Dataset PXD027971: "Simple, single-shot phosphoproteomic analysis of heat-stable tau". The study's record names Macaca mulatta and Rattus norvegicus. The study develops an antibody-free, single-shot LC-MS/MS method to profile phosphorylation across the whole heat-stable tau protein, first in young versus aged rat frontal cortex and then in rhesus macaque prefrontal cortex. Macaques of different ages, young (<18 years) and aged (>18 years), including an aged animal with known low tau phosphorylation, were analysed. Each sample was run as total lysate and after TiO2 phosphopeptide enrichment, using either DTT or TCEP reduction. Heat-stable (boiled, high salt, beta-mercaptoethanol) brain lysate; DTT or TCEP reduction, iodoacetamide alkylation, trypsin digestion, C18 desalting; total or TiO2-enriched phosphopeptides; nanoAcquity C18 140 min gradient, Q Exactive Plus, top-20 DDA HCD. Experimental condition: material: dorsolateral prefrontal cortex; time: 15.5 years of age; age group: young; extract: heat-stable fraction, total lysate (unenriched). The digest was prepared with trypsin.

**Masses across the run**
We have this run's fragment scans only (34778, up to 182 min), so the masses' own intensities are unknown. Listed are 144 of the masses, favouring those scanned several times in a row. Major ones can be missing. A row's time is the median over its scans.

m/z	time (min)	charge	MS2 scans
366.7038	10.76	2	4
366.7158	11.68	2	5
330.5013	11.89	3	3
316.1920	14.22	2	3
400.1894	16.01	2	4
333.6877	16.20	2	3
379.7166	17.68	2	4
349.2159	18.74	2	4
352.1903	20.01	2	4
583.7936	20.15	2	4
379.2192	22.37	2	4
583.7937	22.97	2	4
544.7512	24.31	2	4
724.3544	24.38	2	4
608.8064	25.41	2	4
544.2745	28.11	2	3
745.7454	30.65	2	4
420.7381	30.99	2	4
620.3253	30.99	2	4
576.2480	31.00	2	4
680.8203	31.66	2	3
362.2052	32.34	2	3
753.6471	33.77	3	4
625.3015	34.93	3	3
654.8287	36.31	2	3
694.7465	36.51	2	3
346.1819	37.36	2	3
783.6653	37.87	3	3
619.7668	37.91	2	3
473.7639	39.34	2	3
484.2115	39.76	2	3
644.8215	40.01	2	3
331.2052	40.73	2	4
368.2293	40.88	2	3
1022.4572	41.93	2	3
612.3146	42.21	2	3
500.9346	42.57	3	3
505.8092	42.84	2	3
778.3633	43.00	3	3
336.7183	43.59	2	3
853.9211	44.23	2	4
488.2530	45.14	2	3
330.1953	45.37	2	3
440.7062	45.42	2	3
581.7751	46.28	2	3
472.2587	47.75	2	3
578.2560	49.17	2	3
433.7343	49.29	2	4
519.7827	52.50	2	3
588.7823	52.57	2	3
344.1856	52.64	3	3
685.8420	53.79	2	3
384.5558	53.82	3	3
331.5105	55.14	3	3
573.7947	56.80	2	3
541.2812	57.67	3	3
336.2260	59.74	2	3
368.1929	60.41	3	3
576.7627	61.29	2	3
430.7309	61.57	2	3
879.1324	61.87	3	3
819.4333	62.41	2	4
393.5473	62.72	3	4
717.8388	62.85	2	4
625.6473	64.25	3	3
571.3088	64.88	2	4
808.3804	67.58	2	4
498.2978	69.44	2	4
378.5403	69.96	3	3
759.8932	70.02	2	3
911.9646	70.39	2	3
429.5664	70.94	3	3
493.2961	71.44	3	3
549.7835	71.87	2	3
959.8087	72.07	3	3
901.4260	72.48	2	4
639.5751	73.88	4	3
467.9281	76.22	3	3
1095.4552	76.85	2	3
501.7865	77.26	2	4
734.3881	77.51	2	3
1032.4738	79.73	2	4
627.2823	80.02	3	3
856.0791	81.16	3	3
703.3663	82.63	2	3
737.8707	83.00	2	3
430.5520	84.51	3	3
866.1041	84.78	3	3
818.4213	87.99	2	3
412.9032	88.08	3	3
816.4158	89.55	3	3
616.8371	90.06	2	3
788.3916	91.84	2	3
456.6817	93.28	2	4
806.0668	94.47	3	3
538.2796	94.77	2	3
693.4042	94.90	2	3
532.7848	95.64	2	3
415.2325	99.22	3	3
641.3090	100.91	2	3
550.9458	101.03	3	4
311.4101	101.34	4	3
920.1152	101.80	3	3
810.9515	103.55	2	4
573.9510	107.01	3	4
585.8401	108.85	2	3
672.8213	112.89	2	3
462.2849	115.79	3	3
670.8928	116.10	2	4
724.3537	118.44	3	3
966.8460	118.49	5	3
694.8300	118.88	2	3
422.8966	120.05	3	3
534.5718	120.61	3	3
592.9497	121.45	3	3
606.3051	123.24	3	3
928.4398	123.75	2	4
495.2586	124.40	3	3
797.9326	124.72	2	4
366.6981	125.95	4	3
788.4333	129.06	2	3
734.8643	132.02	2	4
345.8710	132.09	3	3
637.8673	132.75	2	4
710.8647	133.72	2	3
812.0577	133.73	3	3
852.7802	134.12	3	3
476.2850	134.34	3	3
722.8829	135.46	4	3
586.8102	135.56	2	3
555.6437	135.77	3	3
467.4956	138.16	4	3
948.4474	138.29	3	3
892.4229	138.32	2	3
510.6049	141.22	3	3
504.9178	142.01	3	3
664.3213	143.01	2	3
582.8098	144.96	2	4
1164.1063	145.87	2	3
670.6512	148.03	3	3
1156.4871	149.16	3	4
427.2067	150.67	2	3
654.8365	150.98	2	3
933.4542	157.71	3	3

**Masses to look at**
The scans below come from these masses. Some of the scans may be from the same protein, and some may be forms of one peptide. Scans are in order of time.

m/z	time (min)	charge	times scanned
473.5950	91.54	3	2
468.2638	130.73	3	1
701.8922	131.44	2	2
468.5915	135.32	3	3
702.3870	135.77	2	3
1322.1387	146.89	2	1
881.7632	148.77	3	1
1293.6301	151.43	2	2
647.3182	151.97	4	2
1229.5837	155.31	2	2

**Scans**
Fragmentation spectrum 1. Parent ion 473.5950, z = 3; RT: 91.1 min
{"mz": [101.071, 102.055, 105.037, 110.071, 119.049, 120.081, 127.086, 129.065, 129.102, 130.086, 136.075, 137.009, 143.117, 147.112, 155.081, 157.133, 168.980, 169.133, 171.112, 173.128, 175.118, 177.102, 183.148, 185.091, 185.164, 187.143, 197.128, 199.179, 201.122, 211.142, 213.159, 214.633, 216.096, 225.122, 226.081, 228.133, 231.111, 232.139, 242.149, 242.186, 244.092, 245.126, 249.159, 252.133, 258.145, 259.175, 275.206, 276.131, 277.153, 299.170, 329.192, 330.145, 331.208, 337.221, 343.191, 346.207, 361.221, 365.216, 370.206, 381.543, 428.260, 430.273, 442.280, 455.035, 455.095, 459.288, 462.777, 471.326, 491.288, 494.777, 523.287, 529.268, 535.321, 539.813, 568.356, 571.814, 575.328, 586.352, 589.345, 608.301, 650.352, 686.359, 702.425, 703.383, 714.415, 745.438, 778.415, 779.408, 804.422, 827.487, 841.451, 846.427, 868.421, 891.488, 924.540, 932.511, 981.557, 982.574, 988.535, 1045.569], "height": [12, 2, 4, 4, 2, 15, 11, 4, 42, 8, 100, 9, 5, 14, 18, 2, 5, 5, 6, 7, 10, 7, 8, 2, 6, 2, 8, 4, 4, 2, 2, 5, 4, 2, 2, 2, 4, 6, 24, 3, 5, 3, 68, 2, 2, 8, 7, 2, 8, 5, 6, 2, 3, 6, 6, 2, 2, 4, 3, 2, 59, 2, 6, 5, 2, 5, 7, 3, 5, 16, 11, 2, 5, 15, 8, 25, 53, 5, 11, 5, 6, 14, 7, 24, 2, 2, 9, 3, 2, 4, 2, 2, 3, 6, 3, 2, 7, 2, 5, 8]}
Explained peaks: 147.112 y1 +K | 275.206 y2 +K | 535.321 y4 +M(ox)L | 650.352 y5 +D | 778.415 y6 +Q | 891.488 y7 +L | 988.535 y8 +P | 494.777 y8^2+ | 1045.569 y9 +G | 523.287 y9^2+ | 571.814 y10^2+ +P | 381.543 y10^3+ | 277.153 b2 +YL | 129.102 y1-18 | 130.086 y1-17 | 471.326 y4-64 | 586.352 y5-64 | 714.415 y6-64 | 462.777 y8-64^2+ | 491.288 y9-64^2+ | 539.813 y10-64^2+ | 249.159 a2 | 346.207 a3 | 252.133 int PGP | 365.216 int LPGP | 608.301 int PGPLQD | 101.071 Q immonium | 136.075 Y immonium
Putative peptide: YLPGPLQDM(ox)LKK (99%)
Source protein: Complexin-1 (CPLX1, H9FP10)

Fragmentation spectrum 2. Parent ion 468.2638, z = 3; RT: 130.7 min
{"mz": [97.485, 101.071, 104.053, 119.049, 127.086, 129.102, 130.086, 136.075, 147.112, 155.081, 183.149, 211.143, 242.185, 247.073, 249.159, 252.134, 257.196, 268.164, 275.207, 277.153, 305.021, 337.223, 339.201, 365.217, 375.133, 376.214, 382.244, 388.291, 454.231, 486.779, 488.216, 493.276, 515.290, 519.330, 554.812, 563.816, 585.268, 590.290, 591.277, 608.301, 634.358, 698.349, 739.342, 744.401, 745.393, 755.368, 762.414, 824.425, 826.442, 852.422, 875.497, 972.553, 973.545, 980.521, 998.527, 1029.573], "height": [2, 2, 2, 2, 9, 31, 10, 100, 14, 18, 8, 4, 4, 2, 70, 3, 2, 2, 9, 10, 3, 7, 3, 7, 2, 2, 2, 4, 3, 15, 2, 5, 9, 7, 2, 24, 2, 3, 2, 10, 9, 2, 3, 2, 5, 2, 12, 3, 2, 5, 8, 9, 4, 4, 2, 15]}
Compared with scan 1, the neutral mass is about 15.99 Da lighter. The peaks in common include that scan's b2, y1 and y2. Moved by the same mass: that scan's y4 to 519.330, y5 to 634.358, y6 to 762.414, y7 to 875.497, y8 to 972.553.
Explained peaks: 147.112 y1 +K | 275.207 y2 +K | 388.291 y3 +L | 519.330 y4 +M | 634.358 y5 +D | 762.414 y6 +Q | 875.497 y7 +L | 972.553 y8 +P | 486.779 y8^2+ | 1029.573 y9 +G | 515.290 y9^2+ | 563.816 y10^2+ +P | 376.214 y10^3+ | 277.153 b2 +YL | 129.102 y1-18 | 130.086 y1-17 | 257.196 y2-18 | 744.401 y6-18 | 745.393 y6-17 | 554.812 y10-18^2+ | 249.159 a2 | 127.086 int PG-28 | 155.081 int PG | 183.149 int LP-28 | 211.143 int LP | 242.185 int LK | 247.073 int DM | 252.134 int PGP | 268.164 int LPG | 339.201 int PLQ | 365.217 int LPGP | 375.133 int QDM | 454.231 int PLQD | 488.216 int LQDM | 493.276 int PGPLQ | 585.268 int PLQDM | 608.301 int PGPLQD | 698.349 int PLQDML | 101.071 Q immonium | 104.053 M immonium | 136.075 Y immonium
Putative peptide: YLPGPLQDMLKK (99%)
Source protein: Complexin-1 (CPLX1, H9FP10)

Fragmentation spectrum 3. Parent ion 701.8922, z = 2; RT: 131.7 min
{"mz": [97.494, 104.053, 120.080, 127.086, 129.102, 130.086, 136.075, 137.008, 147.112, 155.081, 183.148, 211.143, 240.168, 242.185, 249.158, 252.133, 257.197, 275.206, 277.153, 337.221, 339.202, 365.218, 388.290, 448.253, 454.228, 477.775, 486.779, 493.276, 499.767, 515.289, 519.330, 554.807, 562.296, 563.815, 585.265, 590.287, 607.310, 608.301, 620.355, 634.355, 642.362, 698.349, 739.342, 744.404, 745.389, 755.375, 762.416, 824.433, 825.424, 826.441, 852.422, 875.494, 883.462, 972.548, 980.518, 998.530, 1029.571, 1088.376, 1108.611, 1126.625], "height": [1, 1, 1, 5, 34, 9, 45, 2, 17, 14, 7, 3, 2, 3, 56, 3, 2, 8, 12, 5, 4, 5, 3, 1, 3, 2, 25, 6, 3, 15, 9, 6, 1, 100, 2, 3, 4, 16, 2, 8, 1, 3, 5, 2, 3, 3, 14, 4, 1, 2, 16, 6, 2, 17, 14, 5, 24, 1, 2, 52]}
The same neutral mass as scan 2, at another charge. The peaks in common include scan 2's y5, y6, y7, y8, y8^2+, y9, y9^2+ and y10^2+.
Explained peaks: 147.112 y1 +K | 275.206 y2 +K | 388.290 y3 +L | 519.330 y4 +M | 634.355 y5 +D | 762.416 y6 +Q | 875.494 y7 +L | 972.548 y8 +P | 486.779 y8^2+ | 1029.571 y9 +G | 515.289 y9^2+ | 1126.625 y10 +P | 563.815 y10^2+ | 620.355 y11^2+ +L | 277.153 b2 +YL | 129.102 y1-18 | 130.086 y1-17 | 257.197 y2-18 | 744.404 y6-18 | 745.389 y6-17 | 477.775 y8-18^2+ | 1108.611 y10-18 | 554.807 y10-18^2+ | 249.158 a2 | 127.086 int PG-28 | 155.081 int PG | 183.148 int LP-28 | 211.143 int LP | 242.185 int LK | 252.133 int PGP | 339.202 int PLQ | 365.218 int LPGP | 454.228 int PLQD | 493.276 int PGPLQ | 585.265 int PLQDM | 608.301 int PGPLQD | 698.349 int PLQDML | 104.053 M immonium | 136.075 Y immonium
Putative peptide: YLPGPLQDMLKK (99%)
Source protein: Complexin-1 (CPLX1, H9FP10)

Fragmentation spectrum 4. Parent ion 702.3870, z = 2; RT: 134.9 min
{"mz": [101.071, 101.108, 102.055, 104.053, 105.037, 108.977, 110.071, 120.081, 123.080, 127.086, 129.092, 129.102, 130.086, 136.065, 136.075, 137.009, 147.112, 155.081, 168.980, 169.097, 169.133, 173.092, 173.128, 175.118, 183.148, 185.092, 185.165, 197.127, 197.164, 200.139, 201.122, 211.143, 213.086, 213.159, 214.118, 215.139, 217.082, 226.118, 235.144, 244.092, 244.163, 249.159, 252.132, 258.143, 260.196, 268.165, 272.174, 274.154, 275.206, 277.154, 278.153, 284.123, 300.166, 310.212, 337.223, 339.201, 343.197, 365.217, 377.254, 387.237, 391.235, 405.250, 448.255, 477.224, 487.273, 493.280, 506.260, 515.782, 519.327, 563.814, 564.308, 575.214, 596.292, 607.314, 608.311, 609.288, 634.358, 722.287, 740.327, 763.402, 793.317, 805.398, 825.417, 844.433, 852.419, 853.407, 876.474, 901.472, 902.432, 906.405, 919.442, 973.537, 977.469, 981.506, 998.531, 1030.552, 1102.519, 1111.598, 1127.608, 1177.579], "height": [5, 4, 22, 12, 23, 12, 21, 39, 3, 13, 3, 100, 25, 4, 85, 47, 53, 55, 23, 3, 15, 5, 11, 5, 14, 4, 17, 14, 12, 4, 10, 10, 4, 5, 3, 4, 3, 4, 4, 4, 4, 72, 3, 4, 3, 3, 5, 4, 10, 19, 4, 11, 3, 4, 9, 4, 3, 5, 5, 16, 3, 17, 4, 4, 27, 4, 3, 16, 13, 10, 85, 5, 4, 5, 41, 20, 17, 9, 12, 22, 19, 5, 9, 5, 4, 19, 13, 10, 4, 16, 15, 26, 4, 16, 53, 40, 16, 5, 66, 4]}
Relative to scan 3, the neutral mass is about 0.99 Da heavier. Recurring here: scan 3's b2, y1, y2, y4 and y5. Moved by the same mass, divided by the ion's charge: that scan's y6 to 763.402, y7 to 876.474, y8 to 973.537, y8^2+ to 487.273, y9 to 1030.552.
Explained peaks: 147.112 y1 +K | 275.206 y2 +K | 519.327 y4 +ML | 634.358 y5 +D | 763.402 y6 +Q(deam) | 876.474 y7 +L | 973.537 y8 +P | 487.273 y8^2+ | 1030.552 y9 +G | 515.782 y9^2+ | 1127.608 y10 +P | 564.308 y10^2+ | 277.154 b2 +YL | 129.102 y1-18 | 130.086 y1-17 | 249.159 a2 | 252.132 int PGP | 268.165 int LPG | 365.217 int LPGP | 609.288 int PGPLQ(deam)D | 101.108 K immonium | 104.053 M immonium | 136.075 Y immonium
Putative peptide: YLPGPLQ(deam)DMLKK (99%)
Source protein: Complexin-1 (CPLX1, H9FP10)

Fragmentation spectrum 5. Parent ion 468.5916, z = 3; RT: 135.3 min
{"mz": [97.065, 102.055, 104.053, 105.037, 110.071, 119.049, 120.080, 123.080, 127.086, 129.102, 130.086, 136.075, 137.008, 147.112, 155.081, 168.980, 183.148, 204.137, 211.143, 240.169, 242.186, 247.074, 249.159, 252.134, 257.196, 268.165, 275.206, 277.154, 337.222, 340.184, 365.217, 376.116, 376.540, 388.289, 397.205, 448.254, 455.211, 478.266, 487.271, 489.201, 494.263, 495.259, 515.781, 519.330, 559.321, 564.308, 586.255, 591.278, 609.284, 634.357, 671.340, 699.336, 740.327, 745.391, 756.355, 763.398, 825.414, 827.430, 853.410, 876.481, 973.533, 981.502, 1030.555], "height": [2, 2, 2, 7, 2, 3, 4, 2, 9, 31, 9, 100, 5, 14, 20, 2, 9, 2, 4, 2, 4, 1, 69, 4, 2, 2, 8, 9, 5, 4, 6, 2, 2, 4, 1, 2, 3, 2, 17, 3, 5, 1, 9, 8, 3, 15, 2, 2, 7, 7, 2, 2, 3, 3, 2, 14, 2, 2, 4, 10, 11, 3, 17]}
The same neutral mass as scan 4, in a different charge state and at about the same time. Recurring here: scan 4's y5, y6, y7, y8, y8^2+, y9, y9^2+ and y10^2+.
Explained peaks: 147.112 y1 +K | 275.206 y2 +K | 388.289 y3 +L | 519.330 y4 +M | 634.357 y5 +D | 763.398 y6 +Q(deam) | 876.481 y7 +L | 973.533 y8 +P | 487.271 y8^2+ | 1030.555 y9 +G | 515.781 y9^2+ | 564.308 y10^2+ +P | 376.540 y10^3+ | 277.154 b2 +YL | 129.102 y1-18 | 130.086 y1-17 | 257.196 y2-18 | 745.391 y6-18 | 478.266 y8-18^2+ | 249.159 a2 | 127.086 int PG-28 | 155.081 int PG | 183.148 int LP-28 | 211.143 int LP | 242.186 int LK | 247.074 int DM | 252.134 int PGP | 268.165 int LPG | 340.184 int PLQ(deam) | 365.217 int LPGP | 376.116 int Q(deam)DM | 397.205 int GPLQ(deam) | 455.211 int PLQ(deam)D | 489.201 int LQ(deam)DM | 586.255 int PLQ(deam)DM | 609.284 int PGPLQ(deam)D | 699.336 int PLQ(deam)DML | 104.053 M immonium | 136.075 Y immonium
Putative peptide: YLPGPLQ(deam)DMLKK (99%)
Source protein: Complexin-1 (CPLX1, H9FP10)

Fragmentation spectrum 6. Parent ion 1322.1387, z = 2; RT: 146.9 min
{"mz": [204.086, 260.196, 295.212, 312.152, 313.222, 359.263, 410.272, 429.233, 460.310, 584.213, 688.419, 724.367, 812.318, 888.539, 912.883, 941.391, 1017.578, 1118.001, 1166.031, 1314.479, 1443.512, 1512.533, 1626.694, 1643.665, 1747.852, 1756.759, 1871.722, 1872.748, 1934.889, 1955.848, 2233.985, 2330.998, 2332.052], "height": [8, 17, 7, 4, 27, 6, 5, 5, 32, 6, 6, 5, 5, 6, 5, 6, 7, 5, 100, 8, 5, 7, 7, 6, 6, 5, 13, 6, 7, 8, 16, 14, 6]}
Explained peaks: 260.196 y2 +IK | 359.263 y3 +V | 460.310 y4 +T | 688.419 y6 +LD | 888.539 y8 +SI | 1017.578 y9 +E | 1747.852 y15 | 2233.985 y20 | 1166.031 y21^2+ +P | 313.222 b3 +KAI | 410.272 b4 +P | 724.367 b7 +PGC(cam) | 1626.694 b15 | 1955.848 b18 +ESI | 295.212 b3-18 | 912.883 b17-18^2+ | 429.233 int SILD | 584.213 int PPGC(cam)GD
Putative peptide: KAIPPGC(cam)GDEVEEEDESILDTVIK (90%)
Source protein: Complexin-1 (CPLX1, H9FP10)

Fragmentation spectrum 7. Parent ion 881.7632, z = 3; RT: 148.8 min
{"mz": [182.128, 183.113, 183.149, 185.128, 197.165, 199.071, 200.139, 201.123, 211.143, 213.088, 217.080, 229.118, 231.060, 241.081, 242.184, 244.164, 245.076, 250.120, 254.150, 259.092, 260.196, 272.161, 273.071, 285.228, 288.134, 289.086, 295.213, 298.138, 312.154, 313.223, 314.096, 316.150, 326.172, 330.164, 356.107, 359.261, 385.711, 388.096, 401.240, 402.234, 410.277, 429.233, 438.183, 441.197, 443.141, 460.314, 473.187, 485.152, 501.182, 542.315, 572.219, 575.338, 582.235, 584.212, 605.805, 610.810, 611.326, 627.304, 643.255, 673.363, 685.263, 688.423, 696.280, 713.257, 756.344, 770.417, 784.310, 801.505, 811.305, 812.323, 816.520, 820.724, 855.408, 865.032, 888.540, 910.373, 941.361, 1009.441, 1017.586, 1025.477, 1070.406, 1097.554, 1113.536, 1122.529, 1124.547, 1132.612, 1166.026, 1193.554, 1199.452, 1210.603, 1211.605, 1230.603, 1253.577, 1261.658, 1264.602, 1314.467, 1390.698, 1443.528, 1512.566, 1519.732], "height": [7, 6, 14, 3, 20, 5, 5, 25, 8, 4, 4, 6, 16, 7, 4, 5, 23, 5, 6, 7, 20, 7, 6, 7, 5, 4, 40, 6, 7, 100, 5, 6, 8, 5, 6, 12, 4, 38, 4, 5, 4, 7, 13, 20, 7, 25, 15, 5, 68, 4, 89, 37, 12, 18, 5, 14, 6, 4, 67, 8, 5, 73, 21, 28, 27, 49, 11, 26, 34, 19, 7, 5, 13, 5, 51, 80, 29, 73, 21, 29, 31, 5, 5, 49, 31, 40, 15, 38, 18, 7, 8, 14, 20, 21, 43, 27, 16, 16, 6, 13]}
Same neutral mass as scan 6, at another charge, but 2 min later. Recurring here: scan 6's b4, y2, y3, y4, y6, y8, y9 and y21^2+.
Explained peaks: 260.196 y2 +IK | 359.261 y3 +V | 460.314 y4 +T | 575.338 y5 +D | 688.423 y6 +L | 801.505 y7 +I | 888.540 y8 +S | 1017.586 y9 +E | 1132.612 y10 +D | 1261.658 y11 +E | 1390.698 y12 +E | 1519.732 y13 +E | 1166.026 y21^2+ | 200.139 b2 +KA | 313.223 b3 +I | 410.277 b4 +P | 1025.477 b10 | 1124.547 b11 +V | 1253.577 b12 +E | 627.304 b12^2+ | 756.344 b14^2+ +EE | 242.184 y2-18 | 182.128 b2-18 | 183.113 b2-17 | 295.213 b3-18 | 285.228 a3 | 298.138 int DTV-18 | 312.154 int ESI-18 | 316.150 int DTV | 330.164 int ESI | 429.233 int SILD | 473.187 int DEVE | 584.212 int PPGC(cam)GD
Putative peptide: KAIPPGC(cam)GDEVEEEDESILDTVIK (99%)
Source protein: Complexin-1 (CPLX1, H9FP10)

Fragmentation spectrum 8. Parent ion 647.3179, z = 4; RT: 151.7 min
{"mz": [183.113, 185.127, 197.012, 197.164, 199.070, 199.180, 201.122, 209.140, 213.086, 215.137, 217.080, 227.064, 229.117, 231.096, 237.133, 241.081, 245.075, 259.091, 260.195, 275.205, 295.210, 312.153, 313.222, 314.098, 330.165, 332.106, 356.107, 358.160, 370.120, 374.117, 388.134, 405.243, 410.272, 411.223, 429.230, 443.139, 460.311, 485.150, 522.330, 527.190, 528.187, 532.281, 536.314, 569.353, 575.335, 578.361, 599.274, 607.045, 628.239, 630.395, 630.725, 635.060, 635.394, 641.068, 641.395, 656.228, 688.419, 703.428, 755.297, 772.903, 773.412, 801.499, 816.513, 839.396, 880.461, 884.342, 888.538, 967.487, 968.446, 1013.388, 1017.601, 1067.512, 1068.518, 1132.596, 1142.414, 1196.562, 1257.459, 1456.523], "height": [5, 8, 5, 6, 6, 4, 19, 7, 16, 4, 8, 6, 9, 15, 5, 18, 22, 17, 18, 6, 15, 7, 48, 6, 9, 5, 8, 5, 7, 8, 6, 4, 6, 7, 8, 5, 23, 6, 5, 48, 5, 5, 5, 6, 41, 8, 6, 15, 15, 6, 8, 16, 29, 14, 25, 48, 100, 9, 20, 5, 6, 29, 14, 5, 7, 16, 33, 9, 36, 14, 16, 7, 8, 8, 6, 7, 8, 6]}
Relative to scan 6, this peptide measures about 57.02 Da lighter. Recurring here: scan 6's b3, b4, y2, y4, y6 and y8.
Explained peaks: 260.195 y2 +IK | 460.311 y4 +TV | 575.335 y5 +D | 688.419 y6 +L | 801.499 y7 +I | 888.538 y8 +S | 1132.596 y10 +DE | 313.222 b3 +KAI | 410.272 b4 +P | 839.396 b9 | 968.446 b10 +E | 1067.512 b11 +V | 1196.562 b12 +E | 183.113 b2-17 | 295.210 b3-18 | 312.153 int ESI-18 | 314.098 int DES-18 | 330.165 int ESI | 332.106 int DES | 356.107 int EED-18 | 358.160 int EVE | 370.120 int EEE-18 | 374.117 int EED | 388.134 int EEE | 429.230 int SILD | 527.190 int PPGCGD | 1068.518 b11 isotope
Putative peptide: KAIPPGCGDEVEEEDESILDTVIK (99%)
Source protein: Complexin-1 (CPLX1, H9FP10)

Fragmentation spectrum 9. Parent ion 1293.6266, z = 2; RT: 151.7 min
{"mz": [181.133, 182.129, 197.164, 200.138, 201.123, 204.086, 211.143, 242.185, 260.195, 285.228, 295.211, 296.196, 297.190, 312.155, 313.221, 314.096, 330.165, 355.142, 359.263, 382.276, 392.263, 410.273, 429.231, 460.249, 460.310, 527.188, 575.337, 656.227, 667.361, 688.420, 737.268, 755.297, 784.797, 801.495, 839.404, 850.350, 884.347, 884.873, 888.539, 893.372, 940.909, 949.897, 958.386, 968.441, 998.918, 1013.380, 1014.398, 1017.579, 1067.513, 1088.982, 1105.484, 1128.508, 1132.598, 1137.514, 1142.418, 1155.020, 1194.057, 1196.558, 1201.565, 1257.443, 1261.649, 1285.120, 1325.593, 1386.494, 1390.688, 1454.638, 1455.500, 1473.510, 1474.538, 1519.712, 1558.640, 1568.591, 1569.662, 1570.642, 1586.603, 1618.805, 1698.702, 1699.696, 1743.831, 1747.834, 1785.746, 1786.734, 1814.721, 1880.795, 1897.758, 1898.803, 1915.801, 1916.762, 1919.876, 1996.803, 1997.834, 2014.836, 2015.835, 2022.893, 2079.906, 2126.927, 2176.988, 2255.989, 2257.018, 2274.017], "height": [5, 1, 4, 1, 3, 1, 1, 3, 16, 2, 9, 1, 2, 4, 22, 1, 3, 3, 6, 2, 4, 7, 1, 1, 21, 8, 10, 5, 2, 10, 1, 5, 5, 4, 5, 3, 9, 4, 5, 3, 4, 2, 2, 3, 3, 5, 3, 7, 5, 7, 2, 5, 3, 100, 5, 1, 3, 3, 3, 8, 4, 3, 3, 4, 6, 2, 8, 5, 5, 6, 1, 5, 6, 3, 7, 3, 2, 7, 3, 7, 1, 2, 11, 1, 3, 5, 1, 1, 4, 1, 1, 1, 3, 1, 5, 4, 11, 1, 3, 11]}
Same neutral mass as scan 8, at another charge and at about the same time. The peaks in common include scan 8's b12, y2, y4, y5, y6, y7, y8 and y10.
Explained peaks: 260.195 y2 +IK | 359.263 y3 +V | 460.310 y4 +T | 575.337 y5 +D | 688.420 y6 +L | 801.495 y7 +I | 888.539 y8 +S | 1017.579 y9 +E | 1132.598 y10 +D | 1261.649 y11 +E | 1390.688 y12 +E | 1519.712 y13 +E | 1618.805 y14 +V | 1747.834 y15 +E | 1919.876 y17 +GD | 2022.893 y18 +C | 2079.906 y19 +G | 2176.988 y20 +P | 1088.982 y20^2+ | 2274.017 y21 +P | 1137.514 y21^2+ | 1194.057 y22^2+ +I | 200.138 b2 +KA | 313.221 b3 +I | 410.273 b4 +P | 667.361 b7 +PGC | 839.404 b9 +GD | 968.441 b10 +E | 1067.513 b11 +V | 1196.558 b12 +E | 1325.593 b13 +E | 1454.638 b14 +E | 1569.662 b15 +D | 1698.702 b16 +E | 1785.746 b17 +S | 893.372 b17^2+ | 1898.803 b18 +I | 2126.927 b20 +LD | 242.185 y2-18 | 2255.989 y21-18 | 2257.018 y21-17 | 1128.508 y21-18^2+ | 182.129 b2-18 | 295.211 b3-18 | 296.196 b3-17 | 392.263 b4-18 | 1880.795 b18-18 | 940.909 b18-18^2+ | 1105.484 b21-18^2+ | 1155.020 b22-18^2+ | 285.228 a3 | 382.276 a4 | 1285.120 parent-17^2+ | 201.123 int SI | 211.143 int IP | 312.155 int ESI-18 | 330.165 int ESI | 355.142 int PPGC | 429.231 int SILD | 527.188 int PPGCGD
Putative peptide: KAIPPGCGDEVEEEDESILDTVIK (99%)
Source protein: Complexin-1 (CPLX1, H9FP10)

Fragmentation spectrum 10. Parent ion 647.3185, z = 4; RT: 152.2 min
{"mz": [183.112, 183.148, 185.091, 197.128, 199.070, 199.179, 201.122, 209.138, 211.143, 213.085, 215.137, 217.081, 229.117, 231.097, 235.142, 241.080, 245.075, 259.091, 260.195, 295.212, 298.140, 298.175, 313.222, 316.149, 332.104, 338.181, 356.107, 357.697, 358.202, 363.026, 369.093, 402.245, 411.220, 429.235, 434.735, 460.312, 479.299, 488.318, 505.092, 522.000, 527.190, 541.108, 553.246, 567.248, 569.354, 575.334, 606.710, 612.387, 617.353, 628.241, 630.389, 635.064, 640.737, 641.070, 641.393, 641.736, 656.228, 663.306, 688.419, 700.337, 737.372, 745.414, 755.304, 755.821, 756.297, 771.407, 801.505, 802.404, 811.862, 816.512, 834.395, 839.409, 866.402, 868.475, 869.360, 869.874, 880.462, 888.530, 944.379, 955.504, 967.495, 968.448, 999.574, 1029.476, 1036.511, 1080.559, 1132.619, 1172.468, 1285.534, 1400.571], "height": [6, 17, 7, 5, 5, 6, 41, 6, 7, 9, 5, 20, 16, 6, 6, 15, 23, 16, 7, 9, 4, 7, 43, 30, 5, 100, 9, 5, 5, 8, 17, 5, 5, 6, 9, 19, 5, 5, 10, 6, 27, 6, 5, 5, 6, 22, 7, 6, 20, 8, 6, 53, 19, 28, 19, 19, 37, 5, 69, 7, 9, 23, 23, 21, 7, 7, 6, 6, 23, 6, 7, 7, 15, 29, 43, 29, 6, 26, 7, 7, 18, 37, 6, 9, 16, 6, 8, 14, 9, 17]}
Same precursor as scan 8. The peaks in common include scan 8's b10, y2, y4, y5, y6, y7, y8 and y10.
Explained peaks: 260.195 y2 +IK | 460.312 y4 +TV | 575.334 y5 +D | 688.419 y6 +L | 801.505 y7 +I | 888.530 y8 +S | 1132.619 y10 +DE | 313.222 b3 +KAI | 839.409 b9 | 968.448 b10 +E | 663.306 b13^2+ +VEE | 999.574 y9-18 | 183.112 b2-17 | 295.212 b3-18 | 197.128 b4-17^2+ | 298.140 int DTV-18 | 316.149 int DTV | 429.235 int SILD | 527.190 int PPGCGD
Putative peptide: KAIPPGCGDEVEEEDESILDTVIK (90%)
Source protein: Complexin-1 (CPLX1, H9FP10)

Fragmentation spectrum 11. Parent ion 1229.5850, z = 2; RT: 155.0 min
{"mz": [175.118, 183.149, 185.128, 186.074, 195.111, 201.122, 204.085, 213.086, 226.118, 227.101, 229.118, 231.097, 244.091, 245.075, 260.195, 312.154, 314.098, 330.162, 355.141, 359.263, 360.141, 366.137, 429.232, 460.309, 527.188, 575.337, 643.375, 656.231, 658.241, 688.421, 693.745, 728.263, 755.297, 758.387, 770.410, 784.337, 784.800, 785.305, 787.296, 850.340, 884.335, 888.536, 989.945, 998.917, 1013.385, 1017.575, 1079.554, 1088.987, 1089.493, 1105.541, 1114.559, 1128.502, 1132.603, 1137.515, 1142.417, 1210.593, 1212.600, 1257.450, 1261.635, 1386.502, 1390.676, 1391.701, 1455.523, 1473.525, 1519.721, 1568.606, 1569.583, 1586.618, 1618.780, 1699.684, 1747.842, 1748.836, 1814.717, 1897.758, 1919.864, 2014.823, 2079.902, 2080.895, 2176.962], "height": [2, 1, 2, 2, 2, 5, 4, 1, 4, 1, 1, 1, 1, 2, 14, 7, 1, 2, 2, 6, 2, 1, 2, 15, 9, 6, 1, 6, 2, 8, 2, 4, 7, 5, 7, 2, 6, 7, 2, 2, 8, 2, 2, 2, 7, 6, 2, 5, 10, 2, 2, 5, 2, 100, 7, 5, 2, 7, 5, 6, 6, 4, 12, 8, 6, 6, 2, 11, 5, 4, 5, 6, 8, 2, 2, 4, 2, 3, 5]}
Relative to scan 9, this peptide measures about 128.08 Da lighter. Recurring here: scan 9's y13, y14, y15, y17, y19, y20, y20^2+ and y21^2+.
Explained peaks: 260.195 y2 +IK | 359.263 y3 +V | 460.309 y4 +T | 575.337 y5 +D | 688.421 y6 +L | 888.536 y8 +SI | 1017.575 y9 +E | 1132.603 y10 +D | 1261.635 y11 +E | 1390.676 y12 +E | 1519.721 y13 +E | 1618.780 y14 +V | 1747.842 y15 +E | 1919.864 y17 +GD | 2079.902 y19 +GC | 2176.962 y20 +P | 1088.987 y20^2+ | 1137.515 y21^2+ +P | 185.128 b2 +AI | 1128.502 y21-18^2+ | 195.111 int PP | 201.122 int SI | 229.118 int EV | 245.075 int DE | 312.154 int ESI-18 | 330.162 int ESI | 355.141 int PPGC | 429.232 int SILD | 527.188 int PPGCGD | 1089.493 y20^2+ isotope | 1748.836 y15 isotope | 2080.895 y19 isotope
Putative peptide: AIPPGCGDEVEEEDESILDTVIK (99%)
Source protein: Complexin-1 (CPLX1, H9FP10)

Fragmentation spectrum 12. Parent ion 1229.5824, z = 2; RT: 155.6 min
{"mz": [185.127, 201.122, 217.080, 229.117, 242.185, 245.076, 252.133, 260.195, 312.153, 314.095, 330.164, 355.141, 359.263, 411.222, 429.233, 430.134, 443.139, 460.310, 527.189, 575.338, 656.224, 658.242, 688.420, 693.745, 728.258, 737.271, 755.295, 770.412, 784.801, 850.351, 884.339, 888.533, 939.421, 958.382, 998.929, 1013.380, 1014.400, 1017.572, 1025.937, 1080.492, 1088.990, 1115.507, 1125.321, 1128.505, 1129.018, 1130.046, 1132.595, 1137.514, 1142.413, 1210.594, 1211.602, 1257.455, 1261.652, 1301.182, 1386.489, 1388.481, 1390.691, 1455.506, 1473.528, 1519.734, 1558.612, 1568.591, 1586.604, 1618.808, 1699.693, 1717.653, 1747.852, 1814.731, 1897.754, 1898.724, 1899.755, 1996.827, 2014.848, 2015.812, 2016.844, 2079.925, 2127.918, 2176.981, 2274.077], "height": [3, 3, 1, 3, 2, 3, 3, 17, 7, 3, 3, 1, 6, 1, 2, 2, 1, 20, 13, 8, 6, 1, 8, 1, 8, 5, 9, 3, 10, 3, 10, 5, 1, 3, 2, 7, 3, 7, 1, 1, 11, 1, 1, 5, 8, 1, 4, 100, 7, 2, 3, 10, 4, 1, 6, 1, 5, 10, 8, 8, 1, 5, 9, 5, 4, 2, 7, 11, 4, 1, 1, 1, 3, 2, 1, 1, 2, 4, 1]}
Same precursor as scan 11. Shared peaks include scan 11's y12, y13, y14, y15, y19, y20, y20^2+ and y21^2+.
Explained peaks: 260.195 y2 +IK | 359.263 y3 +V | 460.310 y4 +T | 575.338 y5 +D | 688.420 y6 +L | 888.533 y8 +SI | 1017.572 y9 +E | 1132.595 y10 +D | 1261.652 y11 +E | 1390.691 y12 +E | 1519.734 y13 +E | 1618.808 y14 +V | 1747.852 y15 +E | 2079.925 y19 | 2176.981 y20 +P | 1088.990 y20^2+ | 1137.514 y21^2+ +P | 185.127 b2 +AI | 939.421 b10 | 242.185 y2-18 | 1128.505 y21-18^2+ | 201.122 int SI | 217.080 int ES | 229.117 int EV | 245.076 int DE | 252.133 int PPG | 312.153 int ESI-18 | 330.164 int ESI | 355.141 int PPGC | 429.233 int SILD | 430.134 int PGCGD | 527.189 int PPGCGD
Putative peptide: AIPPGCGDEVEEEDESILDTVIK (99%)
Source protein: Complexin-1 (CPLX1, H9FP10)

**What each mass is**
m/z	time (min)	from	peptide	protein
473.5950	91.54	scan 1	YLPGPLQDM(ox)LKK	CPLX1
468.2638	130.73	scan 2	YLPGPLQDMLKK	CPLX1
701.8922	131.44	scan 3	YLPGPLQDMLKK	CPLX1
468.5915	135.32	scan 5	YLPGPLQ(deam)DMLKK	CPLX1
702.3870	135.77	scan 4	YLPGPLQ(deam)DMLKK	CPLX1
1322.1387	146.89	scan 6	KAIPPGC(cam)GDEVEEEDESILDTVIK	CPLX1
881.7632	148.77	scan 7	KAIPPGC(cam)GDEVEEEDESILDTVIK	CPLX1
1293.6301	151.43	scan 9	KAIPPGCGDEVEEEDESILDTVIK	CPLX1
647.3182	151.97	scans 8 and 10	KAIPPGCGDEVEEEDESILDTVIK	CPLX1
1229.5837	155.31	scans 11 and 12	AIPPGCGDEVEEEDESILDTVIK	CPLX1

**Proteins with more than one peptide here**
- Scans 1, 2, 3, 4, 5, 6, 7, 8, 9, 10, 11 and 12: 3 peptides of Complexin-1 (CPLX1, H9FP10). These scans cover residues 99-134 of its 134 residues.